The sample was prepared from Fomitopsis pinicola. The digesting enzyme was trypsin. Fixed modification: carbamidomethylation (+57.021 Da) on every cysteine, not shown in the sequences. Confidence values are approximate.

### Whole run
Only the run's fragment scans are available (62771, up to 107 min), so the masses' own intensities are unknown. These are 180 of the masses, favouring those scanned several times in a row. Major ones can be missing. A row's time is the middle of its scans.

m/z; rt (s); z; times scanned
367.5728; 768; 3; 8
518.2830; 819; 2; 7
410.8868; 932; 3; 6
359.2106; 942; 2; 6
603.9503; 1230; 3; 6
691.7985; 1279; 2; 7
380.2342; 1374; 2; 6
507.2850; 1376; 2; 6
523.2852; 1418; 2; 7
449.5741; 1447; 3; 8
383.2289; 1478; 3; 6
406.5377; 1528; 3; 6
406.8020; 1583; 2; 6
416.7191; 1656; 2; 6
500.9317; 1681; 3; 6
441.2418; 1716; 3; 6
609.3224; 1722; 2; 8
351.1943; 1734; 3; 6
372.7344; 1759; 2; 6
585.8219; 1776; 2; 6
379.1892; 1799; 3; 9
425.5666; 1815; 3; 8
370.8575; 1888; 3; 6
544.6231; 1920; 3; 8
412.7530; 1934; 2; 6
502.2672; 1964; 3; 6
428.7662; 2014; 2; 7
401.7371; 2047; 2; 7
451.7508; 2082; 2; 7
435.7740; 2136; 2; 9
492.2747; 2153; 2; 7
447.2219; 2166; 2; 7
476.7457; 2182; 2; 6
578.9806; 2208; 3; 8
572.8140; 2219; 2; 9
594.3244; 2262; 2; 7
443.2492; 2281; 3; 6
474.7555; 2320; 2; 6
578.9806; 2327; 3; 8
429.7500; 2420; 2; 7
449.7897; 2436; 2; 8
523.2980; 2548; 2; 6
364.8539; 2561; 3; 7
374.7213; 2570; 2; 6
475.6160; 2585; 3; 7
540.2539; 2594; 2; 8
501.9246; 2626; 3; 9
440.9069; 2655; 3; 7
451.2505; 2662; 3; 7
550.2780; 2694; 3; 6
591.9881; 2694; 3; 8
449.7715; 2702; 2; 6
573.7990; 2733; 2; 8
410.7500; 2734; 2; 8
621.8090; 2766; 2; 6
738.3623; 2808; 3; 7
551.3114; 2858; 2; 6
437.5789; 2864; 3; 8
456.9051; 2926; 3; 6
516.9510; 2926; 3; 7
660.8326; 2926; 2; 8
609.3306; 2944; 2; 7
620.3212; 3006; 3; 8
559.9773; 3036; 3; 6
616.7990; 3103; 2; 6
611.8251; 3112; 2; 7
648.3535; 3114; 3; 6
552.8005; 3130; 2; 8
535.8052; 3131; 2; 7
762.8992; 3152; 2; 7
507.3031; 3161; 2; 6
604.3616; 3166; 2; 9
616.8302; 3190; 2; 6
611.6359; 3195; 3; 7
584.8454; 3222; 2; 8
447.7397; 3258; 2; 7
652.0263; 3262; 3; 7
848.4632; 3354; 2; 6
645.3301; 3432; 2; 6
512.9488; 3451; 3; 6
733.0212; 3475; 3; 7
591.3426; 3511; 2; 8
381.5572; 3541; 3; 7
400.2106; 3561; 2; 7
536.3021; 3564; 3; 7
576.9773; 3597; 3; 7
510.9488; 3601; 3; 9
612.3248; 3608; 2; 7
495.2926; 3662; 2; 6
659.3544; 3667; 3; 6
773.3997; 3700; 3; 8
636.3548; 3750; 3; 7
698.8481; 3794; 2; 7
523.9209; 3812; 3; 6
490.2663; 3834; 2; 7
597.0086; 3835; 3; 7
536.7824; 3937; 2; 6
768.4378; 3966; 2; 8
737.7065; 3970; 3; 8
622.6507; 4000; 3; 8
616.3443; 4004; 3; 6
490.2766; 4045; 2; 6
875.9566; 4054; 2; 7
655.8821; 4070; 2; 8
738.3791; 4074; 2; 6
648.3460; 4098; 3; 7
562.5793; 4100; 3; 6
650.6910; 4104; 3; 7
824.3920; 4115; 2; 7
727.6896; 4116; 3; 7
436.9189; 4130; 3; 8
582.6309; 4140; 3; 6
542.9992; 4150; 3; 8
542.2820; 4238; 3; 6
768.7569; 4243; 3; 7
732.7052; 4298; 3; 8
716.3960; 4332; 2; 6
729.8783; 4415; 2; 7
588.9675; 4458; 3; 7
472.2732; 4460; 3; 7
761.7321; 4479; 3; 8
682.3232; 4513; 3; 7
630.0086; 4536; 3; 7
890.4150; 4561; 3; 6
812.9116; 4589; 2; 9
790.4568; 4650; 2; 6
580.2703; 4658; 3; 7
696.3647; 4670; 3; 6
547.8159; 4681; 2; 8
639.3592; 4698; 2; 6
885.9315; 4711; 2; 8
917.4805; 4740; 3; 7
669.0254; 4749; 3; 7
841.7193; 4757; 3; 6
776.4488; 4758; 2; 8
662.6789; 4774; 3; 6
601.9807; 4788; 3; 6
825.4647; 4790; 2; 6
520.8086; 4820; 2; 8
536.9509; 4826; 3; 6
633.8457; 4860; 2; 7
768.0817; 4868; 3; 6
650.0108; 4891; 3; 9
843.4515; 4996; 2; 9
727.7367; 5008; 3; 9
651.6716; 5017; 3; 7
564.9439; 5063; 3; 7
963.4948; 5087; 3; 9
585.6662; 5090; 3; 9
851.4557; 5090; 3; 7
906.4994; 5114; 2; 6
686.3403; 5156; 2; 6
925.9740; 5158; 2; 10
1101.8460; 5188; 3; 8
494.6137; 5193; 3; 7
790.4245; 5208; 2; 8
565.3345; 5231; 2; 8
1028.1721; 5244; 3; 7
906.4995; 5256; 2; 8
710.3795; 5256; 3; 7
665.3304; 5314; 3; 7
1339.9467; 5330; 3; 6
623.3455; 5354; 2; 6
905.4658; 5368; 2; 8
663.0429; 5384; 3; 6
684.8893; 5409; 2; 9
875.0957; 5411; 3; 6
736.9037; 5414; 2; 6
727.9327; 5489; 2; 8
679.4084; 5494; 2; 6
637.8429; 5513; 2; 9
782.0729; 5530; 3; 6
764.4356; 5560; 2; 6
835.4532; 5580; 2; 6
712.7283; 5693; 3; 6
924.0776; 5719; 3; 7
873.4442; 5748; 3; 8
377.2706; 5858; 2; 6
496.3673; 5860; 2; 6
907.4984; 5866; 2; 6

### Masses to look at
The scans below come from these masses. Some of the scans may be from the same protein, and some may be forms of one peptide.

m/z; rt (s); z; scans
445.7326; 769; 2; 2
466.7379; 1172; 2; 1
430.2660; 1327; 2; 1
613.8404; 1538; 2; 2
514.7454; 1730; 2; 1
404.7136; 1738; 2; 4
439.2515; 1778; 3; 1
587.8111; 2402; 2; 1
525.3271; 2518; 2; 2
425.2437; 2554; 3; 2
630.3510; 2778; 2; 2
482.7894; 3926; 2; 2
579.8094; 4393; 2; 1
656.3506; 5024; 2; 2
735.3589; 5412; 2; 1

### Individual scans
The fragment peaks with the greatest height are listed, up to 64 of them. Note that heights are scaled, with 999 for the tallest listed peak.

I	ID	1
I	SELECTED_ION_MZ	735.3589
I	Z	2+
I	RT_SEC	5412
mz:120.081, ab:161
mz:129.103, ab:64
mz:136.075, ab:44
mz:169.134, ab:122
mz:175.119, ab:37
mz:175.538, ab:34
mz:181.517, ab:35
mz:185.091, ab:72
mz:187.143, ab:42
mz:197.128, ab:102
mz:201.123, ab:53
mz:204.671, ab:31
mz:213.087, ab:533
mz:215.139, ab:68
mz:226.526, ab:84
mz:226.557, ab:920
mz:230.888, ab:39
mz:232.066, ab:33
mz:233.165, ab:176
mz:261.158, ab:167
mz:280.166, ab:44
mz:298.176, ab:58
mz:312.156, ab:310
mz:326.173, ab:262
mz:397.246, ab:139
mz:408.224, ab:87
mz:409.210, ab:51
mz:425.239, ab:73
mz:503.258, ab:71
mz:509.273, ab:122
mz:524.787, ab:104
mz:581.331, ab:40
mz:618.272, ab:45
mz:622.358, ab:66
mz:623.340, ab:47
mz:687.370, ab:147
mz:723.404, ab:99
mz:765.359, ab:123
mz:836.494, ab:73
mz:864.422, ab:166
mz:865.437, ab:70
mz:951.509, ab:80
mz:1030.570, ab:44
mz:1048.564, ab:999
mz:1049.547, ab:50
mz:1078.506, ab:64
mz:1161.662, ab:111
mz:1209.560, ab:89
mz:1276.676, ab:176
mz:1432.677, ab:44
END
Annotation: {"233.165": "a2", "261.158": "b2", "864.422": "y8", "120.081": "imm F", "765.359": "y7", "1209.560": "y11", "503.258": "y5", "1078.506": "y10", "175.119": "y1"}
Assignment: FLMDVVFDEAGAR
Chance of being right: 99%
Alternative assignments: none close
Source protein: Autophagy protein 5 (FOMPIDRAFT_1039826, S8G3X5, Fomitopsis schrenkii)

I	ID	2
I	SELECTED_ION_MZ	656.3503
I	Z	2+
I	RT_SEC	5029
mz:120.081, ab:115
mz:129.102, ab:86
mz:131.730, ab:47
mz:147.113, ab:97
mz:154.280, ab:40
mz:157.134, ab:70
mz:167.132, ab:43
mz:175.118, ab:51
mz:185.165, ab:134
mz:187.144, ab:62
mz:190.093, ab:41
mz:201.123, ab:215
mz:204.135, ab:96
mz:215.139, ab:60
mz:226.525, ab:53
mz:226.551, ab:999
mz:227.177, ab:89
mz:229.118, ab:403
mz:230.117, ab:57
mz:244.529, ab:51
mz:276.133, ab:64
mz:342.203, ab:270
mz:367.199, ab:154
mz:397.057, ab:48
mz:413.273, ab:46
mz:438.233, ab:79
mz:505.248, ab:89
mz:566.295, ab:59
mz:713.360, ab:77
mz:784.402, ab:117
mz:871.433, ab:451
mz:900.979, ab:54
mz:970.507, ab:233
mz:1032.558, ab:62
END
Annotation: {"871.433": "y8", "229.118": "b2", "342.203": "b3", "970.507": "y9", "201.123": "a2", "367.199": "y3", "784.402": "y7", "120.081": "imm F", "147.113": "y1", "204.135": "y2", "129.102": "y1-H2O", "438.233": "y4", "713.360": "y6", "276.133": "internal-FQ", "566.295": "y5"}
Assignment: LDLVSAFQAYGK
Chance of being right: 99%
Alternative assignments: none close
Source protein: dihydroxy-acid dehydratase (FOMPIDRAFT_1139423, S8EJI8, Fomitopsis schrenkii)

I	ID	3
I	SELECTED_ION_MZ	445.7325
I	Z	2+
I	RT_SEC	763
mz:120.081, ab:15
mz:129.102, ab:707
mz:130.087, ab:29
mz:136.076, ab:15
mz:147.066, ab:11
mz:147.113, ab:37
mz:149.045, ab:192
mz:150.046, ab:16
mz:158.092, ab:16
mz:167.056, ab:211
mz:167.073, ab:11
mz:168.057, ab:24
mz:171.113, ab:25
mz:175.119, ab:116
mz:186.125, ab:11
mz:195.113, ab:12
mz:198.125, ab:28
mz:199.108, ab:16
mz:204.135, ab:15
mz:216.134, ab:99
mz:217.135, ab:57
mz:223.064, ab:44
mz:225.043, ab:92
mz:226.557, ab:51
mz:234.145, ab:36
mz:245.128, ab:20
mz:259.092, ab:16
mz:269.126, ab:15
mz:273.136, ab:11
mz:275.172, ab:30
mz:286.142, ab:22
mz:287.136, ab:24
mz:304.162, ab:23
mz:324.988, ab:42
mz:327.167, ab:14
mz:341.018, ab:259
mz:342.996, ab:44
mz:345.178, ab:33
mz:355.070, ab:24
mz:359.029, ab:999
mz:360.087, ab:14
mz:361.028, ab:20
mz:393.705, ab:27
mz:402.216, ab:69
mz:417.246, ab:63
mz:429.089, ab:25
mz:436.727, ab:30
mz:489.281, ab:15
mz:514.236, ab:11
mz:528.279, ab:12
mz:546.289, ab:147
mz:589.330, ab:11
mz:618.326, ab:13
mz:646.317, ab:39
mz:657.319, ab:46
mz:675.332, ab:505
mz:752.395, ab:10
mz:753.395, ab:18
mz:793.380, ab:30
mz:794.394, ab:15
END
Annotation: {"546.289": "y4", "175.119": "y1", "417.246": "y3", "345.178": "b3", "436.727": "parent-H2O^2", "287.136": "y2-NH3", "304.162": "y2", "158.092": "y1-NH3", "327.167": "b3-H2O", "528.279": "y4-H2O"}
Assignment: TKDEIER
Chance of being right: 25%
Alternative assignments: TKDELER, 25%; anything else, 50%
Source protein: Krr1-domain-containing protein (DAEQUDRAFT_732092, A0A165LUZ7, Daedalea quercina), if the peptide is right

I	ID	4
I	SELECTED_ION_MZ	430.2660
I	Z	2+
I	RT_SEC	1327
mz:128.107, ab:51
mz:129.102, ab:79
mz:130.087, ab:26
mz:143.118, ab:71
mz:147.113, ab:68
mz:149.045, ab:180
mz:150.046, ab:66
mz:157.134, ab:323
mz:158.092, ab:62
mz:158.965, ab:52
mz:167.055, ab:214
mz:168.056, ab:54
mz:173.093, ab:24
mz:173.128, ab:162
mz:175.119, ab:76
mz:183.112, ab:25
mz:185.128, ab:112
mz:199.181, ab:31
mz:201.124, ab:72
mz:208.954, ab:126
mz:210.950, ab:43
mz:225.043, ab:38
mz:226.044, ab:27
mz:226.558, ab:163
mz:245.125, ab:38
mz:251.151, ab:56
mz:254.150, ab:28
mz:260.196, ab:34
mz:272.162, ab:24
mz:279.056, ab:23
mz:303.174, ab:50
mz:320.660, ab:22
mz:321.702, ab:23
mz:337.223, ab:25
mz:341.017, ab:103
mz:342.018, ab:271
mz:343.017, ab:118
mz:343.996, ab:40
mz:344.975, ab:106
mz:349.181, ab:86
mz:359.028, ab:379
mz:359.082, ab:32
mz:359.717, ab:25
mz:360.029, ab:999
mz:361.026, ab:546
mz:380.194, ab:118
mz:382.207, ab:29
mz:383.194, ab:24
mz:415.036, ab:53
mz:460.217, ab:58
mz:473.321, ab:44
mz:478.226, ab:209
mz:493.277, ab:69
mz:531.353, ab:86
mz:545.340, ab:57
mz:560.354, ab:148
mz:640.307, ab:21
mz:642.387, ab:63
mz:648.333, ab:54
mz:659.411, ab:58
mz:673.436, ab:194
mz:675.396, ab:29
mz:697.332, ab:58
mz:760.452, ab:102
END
Annotation: {"173.128": "a2", "760.452": "y7", "531.353": "y5", "129.102": "y1-H2O", "201.124": "b2", "147.113": "y1", "642.387": "y6-NH3", "659.411": "y6", "260.196": "y2", "130.087": "y1-NH3", "183.112": "b2-H2O"}
Assignment: VTQGTLLK
Chance of being right: 90%
Alternative assignments: none close
Source protein: dihydroxy-acid dehydratase (FOMPIDRAFT_1139423, S8EJI8, Fomitopsis schrenkii)
Likely interfering peptide: LHEIM[Oxidation]GIESSR/3 at m/z 429.88, with y1 175.119, b2 251.151, y3 349.181, b3 380.194, y4 478.226, b4 493.277, y6 648.333, b6 697.332

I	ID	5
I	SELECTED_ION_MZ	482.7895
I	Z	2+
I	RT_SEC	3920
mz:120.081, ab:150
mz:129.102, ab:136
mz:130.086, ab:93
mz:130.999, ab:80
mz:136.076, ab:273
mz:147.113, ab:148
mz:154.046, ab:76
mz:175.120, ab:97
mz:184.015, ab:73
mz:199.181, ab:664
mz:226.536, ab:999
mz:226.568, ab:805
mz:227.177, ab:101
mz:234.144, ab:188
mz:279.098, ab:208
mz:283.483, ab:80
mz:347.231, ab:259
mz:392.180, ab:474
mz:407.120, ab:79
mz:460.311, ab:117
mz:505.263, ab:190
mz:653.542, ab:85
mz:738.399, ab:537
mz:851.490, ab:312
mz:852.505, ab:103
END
Annotation: {"199.181": "a2", "738.399": "y6", "392.180": "internal-LDY", "851.490": "y7", "136.076": "imm Y", "347.231": "y3", "279.098": "internal-DY", "505.263": "b4", "234.144": "y2", "147.113": "y1", "129.102": "y1-H2O", "460.311": "y4", "227.177": "b2", "130.086": "y1-NH3"}
Assignment: ILDYLLSK
Chance of being right: 99%
Alternative assignments: none close
Source protein: dihydroxy-acid dehydratase (FOMPIDRAFT_1139423, S8EJI8, Fomitopsis schrenkii)

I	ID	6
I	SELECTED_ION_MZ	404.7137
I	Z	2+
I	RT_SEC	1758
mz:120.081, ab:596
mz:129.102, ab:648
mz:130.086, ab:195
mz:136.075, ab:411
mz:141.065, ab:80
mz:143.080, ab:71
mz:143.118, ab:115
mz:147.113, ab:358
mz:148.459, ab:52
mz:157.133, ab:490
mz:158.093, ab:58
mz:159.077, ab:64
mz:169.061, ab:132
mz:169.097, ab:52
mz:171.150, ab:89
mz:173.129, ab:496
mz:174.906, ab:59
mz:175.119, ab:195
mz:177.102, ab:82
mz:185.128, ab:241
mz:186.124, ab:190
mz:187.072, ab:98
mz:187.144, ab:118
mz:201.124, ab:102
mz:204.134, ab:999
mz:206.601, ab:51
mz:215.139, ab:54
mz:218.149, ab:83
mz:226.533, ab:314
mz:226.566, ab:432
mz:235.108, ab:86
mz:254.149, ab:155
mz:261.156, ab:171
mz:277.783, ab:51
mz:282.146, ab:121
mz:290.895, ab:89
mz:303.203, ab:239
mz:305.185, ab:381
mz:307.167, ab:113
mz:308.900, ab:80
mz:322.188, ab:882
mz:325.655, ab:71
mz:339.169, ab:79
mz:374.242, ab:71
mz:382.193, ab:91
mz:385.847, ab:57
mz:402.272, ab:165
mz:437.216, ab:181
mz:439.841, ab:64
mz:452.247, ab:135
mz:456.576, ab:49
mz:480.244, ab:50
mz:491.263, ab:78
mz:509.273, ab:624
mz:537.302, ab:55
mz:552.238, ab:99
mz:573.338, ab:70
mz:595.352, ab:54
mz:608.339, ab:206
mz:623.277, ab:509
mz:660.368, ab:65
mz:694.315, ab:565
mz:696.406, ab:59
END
Annotation: {"204.134": "y2", "129.102": "y1-H2O", "509.273": "y5", "120.081": "imm F", "305.185": "y3", "147.113": "y1", "130.086": "y1-NH3", "186.124": "y2-H2O", "452.247": "y4", "169.061": "b2-H2O", "282.146": "b3-H2O", "187.072": "b2", "339.169": "b4-H2O", "491.263": "y5-H2O", "159.077": "a2"}
Assignment: EGLGFTGK
Chance of being right: 99%
Alternative assignments: none close
Source protein: dihydroxy-acid dehydratase (FOMPIDRAFT_1139423, S8EJI8, Fomitopsis schrenkii)

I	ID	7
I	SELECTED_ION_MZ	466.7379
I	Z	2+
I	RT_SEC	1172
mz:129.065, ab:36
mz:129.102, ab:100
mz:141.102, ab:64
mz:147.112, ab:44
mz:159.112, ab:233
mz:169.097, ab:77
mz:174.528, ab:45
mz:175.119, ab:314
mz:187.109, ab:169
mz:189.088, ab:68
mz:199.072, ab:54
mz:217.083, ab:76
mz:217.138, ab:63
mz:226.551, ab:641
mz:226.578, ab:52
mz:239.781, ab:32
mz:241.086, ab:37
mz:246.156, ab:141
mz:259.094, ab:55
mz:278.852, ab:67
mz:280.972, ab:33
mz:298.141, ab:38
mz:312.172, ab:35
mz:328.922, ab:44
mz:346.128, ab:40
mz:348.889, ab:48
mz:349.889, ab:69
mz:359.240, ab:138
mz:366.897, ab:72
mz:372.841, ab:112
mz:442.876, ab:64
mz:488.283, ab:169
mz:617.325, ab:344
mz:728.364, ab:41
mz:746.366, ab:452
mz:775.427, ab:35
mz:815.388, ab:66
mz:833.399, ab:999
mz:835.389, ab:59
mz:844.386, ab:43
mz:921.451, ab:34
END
Annotation: {"833.399": "y7", "746.366": "y6", "617.325": "y5", "175.119": "y1", "159.112": "a2", "187.109": "b2", "488.283": "y4", "246.156": "y2", "359.240": "y3", "169.097": "b2-H2O", "217.083": "internal-SE", "189.088": "internal-SE-CO", "815.388": "y7-H2O", "259.094": "internal-EE", "199.072": "internal-SE-H2O", "728.364": "y6-H2O", "298.141": "b3-H2O"}
Assignment: VSEEELAR
Chance of being right: 99%
Alternative assignments: none close
Source protein: dihydroxy-acid dehydratase (FOMPIDRAFT_1139423, S8EJI8, Fomitopsis schrenkii)

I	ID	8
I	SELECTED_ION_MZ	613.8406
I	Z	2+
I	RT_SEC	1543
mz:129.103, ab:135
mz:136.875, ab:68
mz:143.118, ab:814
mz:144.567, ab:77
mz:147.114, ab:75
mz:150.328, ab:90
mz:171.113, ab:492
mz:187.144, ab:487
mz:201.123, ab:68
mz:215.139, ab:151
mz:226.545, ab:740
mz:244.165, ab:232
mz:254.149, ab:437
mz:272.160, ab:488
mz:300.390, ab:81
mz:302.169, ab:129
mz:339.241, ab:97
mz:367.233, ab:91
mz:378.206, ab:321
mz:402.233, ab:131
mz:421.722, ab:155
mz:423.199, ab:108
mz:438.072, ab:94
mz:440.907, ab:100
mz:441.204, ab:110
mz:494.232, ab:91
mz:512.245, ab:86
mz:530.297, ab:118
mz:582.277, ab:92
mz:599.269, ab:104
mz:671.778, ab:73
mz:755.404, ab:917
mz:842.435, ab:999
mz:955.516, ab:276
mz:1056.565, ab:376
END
Annotation: none made
Assignment: no reliable match

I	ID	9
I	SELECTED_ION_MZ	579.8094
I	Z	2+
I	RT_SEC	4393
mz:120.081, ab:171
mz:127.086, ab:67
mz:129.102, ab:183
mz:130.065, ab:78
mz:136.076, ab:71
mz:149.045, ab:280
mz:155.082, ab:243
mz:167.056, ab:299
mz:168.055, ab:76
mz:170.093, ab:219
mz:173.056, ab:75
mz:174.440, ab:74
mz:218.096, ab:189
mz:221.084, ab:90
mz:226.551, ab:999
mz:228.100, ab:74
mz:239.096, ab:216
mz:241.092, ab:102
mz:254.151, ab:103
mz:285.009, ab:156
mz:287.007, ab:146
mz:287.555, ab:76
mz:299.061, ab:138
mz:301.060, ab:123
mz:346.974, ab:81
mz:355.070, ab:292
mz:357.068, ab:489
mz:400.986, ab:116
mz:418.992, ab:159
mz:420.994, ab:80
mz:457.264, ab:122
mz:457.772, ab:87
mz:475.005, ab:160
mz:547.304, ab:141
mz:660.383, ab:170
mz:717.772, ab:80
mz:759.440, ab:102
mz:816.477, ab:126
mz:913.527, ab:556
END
Annotation: {"913.527": "y9", "218.096": "a2", "660.383": "y6", "547.304": "y5", "816.477": "y8", "457.264": "y9^2", "254.151": "internal-PGV", "759.440": "y7"}
Assignment: NMPGVLMALGR
Chance of being right: 99%
Alternative assignments: none close
Source protein: dihydroxy-acid dehydratase (FOMPIDRAFT_1139423, S8EJI8, Fomitopsis schrenkii)

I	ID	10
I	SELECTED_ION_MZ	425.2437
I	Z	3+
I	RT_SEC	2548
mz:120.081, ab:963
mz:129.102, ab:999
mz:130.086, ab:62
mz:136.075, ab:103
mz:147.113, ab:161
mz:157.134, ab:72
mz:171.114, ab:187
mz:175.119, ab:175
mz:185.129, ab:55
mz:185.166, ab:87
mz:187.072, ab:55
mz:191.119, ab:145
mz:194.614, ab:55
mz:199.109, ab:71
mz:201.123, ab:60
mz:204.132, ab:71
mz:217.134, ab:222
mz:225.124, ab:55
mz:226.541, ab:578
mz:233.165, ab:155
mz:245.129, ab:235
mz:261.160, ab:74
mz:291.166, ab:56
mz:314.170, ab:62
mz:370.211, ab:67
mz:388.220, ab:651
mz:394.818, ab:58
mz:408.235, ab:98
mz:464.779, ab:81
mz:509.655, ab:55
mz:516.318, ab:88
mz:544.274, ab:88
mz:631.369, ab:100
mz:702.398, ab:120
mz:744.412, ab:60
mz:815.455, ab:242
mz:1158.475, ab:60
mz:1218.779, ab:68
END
Annotation: {"129.102": "y1-H2O", "120.081": "imm F", "388.220": "y4", "815.455": "y8", "245.129": "internal-PF", "217.134": "internal-PF-CO", "171.114": "a2", "147.113": "y1", "233.165": "internal-FI-CO", "408.235": "y8^2", "516.318": "y5", "544.274": "internal-PFIAD", "464.779": "y9^2", "261.160": "internal-FI", "157.134": "internal-IA-CO", "204.132": "y2", "199.109": "b2", "370.211": "y4-H2O", "130.086": "y1-NH3", "744.412": "y7", "291.166": "y3", "185.129": "internal-IA", "194.614": "y4^2", "187.072": "internal-AD"}
Assignment: TPFIADLKPSGK
Chance of being right: 99%
Alternative assignments: none close
Source protein: dihydroxy-acid dehydratase (FOMPIDRAFT_1139423, S8EJI8, Fomitopsis schrenkii)

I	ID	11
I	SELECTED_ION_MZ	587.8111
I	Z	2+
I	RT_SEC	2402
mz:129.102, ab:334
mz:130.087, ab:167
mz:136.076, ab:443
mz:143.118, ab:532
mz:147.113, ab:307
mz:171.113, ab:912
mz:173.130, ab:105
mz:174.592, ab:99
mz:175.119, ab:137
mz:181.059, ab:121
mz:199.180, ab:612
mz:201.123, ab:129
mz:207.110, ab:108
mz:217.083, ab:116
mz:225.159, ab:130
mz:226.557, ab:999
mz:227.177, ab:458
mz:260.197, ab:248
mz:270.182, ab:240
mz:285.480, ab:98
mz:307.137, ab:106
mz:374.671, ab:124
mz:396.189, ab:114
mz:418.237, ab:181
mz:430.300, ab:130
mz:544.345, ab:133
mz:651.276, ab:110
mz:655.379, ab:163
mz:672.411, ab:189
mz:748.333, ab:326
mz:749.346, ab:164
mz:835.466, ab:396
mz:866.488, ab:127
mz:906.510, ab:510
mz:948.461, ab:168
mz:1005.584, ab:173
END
Annotation: {"199.180": "a2", "227.177": "b2", "129.102": "y1-H2O", "748.333": "y7", "147.113": "y1", "948.461": "y9", "130.087": "y1-NH3", "374.671": "y7^2", "651.276": "y6"}
Assignment: LLLSPSADACK
Chance of being right: 99%
Alternative assignments: none close
Source protein: Autophagy protein 5 (FOMPIDRAFT_1039826, S8G3X5, Fomitopsis schrenkii)
Likely interfering peptide: VAVAYQNAVIK/2 at m/z 588.34, with b2 171.113, y2 260.197, b3 270.182, y5 544.345, y6 672.411, y7 835.466, y8 906.510, y9 1005.584

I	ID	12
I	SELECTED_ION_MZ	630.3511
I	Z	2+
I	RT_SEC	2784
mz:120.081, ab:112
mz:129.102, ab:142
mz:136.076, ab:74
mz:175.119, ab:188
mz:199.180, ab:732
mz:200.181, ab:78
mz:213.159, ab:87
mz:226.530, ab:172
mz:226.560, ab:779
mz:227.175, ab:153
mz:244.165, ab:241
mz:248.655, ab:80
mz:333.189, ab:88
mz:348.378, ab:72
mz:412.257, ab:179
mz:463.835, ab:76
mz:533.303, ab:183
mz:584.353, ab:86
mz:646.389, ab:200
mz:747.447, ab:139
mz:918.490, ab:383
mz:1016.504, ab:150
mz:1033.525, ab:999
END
Annotation: {"1033.525": "y10", "199.180": "a2", "918.490": "y9", "646.389": "y6", "175.119": "y1", "533.303": "y5", "227.175": "b2", "1016.504": "y10-NH3", "747.447": "y7", "333.189": "y3", "200.181": "a2+i"}
Assignment: LIDGNTLTVTGR
Chance of being right: 99%
Alternative assignments: none close
Source protein: dihydroxy-acid dehydratase (FOMPIDRAFT_1139423, S8EJI8, Fomitopsis schrenkii)

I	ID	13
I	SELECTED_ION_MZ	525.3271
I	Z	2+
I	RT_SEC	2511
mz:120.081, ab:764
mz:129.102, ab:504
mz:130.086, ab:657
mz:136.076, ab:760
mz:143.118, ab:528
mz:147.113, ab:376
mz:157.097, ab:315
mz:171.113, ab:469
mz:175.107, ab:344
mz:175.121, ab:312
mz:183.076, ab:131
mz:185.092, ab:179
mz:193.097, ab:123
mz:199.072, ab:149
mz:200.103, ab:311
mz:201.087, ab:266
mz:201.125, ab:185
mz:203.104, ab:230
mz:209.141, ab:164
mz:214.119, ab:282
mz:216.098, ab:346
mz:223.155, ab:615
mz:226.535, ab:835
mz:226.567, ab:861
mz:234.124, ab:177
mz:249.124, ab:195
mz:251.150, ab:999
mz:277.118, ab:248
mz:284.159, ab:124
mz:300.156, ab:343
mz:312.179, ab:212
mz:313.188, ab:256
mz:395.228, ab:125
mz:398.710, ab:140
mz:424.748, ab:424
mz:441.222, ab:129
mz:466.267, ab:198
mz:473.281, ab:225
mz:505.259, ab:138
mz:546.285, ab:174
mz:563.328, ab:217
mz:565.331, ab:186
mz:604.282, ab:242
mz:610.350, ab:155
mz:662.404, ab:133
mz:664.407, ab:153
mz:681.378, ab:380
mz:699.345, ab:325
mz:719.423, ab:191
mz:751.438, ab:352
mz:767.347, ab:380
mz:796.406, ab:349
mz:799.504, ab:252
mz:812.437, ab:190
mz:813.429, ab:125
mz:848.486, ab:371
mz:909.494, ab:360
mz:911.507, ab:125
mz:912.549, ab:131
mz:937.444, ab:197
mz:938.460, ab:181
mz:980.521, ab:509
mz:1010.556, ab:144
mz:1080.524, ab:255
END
Annotation: {"251.150": "b2", "130.086": "y1-NH3", "223.155": "a2", "129.102": "y1-H2O", "147.113": "y1", "799.504": "y8", "719.423": "b7", "201.125": "y2-NH3"}
Assignment: HLLGLGQLAK
Chance of being right: 90%
Alternative assignments: none close
Source protein: dihydroxy-acid dehydratase (FOMPIDRAFT_1139423, S8EJI8, Fomitopsis schrenkii)
Likely interfering peptide: LHVNVVVIGHVDSGK/3 at m/z 524.97, with y5 505.259, b5 563.328, y7 699.345, y10 1010.556

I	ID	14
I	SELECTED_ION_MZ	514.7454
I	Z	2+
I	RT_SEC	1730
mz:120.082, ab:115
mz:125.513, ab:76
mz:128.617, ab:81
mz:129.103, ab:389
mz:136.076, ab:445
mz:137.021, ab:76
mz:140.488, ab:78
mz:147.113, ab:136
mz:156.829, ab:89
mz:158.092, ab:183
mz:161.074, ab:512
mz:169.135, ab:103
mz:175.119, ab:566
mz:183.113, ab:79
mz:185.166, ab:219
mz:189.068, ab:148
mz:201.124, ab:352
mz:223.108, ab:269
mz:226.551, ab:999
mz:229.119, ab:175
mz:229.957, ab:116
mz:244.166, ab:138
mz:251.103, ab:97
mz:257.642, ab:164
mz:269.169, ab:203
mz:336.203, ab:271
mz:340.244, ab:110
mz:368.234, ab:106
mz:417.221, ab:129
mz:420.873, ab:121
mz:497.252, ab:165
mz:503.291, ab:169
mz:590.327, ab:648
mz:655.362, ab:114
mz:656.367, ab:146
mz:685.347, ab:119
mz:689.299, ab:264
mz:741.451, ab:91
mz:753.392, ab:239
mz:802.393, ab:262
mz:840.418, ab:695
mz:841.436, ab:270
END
Annotation: {"840.418": "y7", "590.327": "y5", "175.119": "y1", "161.074": "a2", "136.076": "imm Y", "753.392": "y6", "158.092": "y1-NH3", "503.291": "y4", "189.068": "b2"}
Assignment: GMSYSLQSR
Chance of being right: 99%
Alternative assignments: none close
Source protein: dihydroxy-acid dehydratase (FOMPIDRAFT_1139423, S8EJI8, Fomitopsis schrenkii)

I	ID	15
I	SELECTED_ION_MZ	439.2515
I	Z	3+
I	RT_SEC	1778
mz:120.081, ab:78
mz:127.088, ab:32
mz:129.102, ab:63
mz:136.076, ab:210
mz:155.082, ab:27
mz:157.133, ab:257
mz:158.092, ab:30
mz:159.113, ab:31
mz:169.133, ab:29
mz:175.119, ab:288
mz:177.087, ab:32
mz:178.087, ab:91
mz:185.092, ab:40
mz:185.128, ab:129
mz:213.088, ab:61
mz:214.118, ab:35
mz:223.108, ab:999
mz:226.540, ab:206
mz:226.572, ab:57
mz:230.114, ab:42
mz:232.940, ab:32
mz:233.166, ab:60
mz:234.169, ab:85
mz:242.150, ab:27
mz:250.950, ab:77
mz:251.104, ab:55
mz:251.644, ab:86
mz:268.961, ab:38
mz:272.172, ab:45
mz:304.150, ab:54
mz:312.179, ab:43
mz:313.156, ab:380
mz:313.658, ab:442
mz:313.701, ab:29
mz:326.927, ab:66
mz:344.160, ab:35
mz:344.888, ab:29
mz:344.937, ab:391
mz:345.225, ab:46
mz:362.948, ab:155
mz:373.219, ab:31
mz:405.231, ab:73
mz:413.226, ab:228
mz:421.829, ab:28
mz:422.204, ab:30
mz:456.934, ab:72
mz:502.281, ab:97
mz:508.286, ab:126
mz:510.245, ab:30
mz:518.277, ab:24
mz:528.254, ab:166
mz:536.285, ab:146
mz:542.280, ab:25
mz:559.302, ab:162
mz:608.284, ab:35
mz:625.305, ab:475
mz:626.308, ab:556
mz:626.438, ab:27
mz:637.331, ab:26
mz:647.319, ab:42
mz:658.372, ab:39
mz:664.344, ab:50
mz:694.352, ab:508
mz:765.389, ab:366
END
Annotation: {"175.119": "y1", "559.302": "y5", "502.281": "y4", "251.644": "y4^2", "405.231": "y3", "658.372": "b6", "158.092": "y1-NH3", "542.280": "y5-NH3"}
Assignment: IKEVTSVGPVMR
Chance of being right: 90%
Alternative assignments: none close
Source protein: dihydroxy-acid dehydratase (FOMPIDRAFT_1139423, S8EJI8, Fomitopsis schrenkii)
Likely interfering peptide: LAGEYGLR/2 at m/z 439.74, with b2 185.128, b3 242.150, y3 345.225, y4 508.286, y5 637.331, y6 694.352, y7 765.389

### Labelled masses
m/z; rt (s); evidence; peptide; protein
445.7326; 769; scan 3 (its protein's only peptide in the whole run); TKDEIER (only a guess); Krr1-domain-containing protein (A0A165LUZ7), if the peptide is right (rests on one peptide)
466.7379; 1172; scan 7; VSEEELAR; dihydroxy-acid dehydratase (S8EJI8)
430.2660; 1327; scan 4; VTQGTLLK; dihydroxy-acid dehydratase (S8EJI8)
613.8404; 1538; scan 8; unlabelled; -
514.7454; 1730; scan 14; GMSYSLQSR; dihydroxy-acid dehydratase (S8EJI8)
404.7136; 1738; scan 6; EGLGFTGK; dihydroxy-acid dehydratase (S8EJI8)
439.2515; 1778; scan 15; IKEVTSVGPVMR; dihydroxy-acid dehydratase (S8EJI8)
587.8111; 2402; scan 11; LLLSPSADACK; Autophagy protein 5 (S8G3X5)
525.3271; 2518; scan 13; HLLGLGQLAK; dihydroxy-acid dehydratase (S8EJI8)
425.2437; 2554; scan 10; TPFIADLKPSGK; dihydroxy-acid dehydratase (S8EJI8)
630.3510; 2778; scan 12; LIDGNTLTVTGR; dihydroxy-acid dehydratase (S8EJI8)
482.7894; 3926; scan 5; ILDYLLSK; dihydroxy-acid dehydratase (S8EJI8)
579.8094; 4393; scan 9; NMPGVLMALGR; dihydroxy-acid dehydratase (S8EJI8)
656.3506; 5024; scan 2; LDLVSAFQAYGK; dihydroxy-acid dehydratase (S8EJI8)
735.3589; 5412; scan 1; FLMDVVFDEAGAR; Autophagy protein 5 (S8G3X5)

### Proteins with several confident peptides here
- Scans 1 and 11: 2 peptides of Autophagy protein 5 (FOMPIDRAFT_1039826, S8G3X5, Fomitopsis schrenkii). These scans cover residues 74-86 and 148-158 of its 346 residues.
- Scans 2, 4, 5, 6, 7, 9, 10, 12, 13, 14 and 15: 11 peptides of dihydroxy-acid dehydratase (FOMPIDRAFT_1139423, S8EJI8, Fomitopsis schrenkii). These scans cover residues 53-62, 90-98, 126-136, 160-171, 233-244, 305-316, 331-338, 340-351, 408-415, 526-533 and 545-552 of its 568 residues.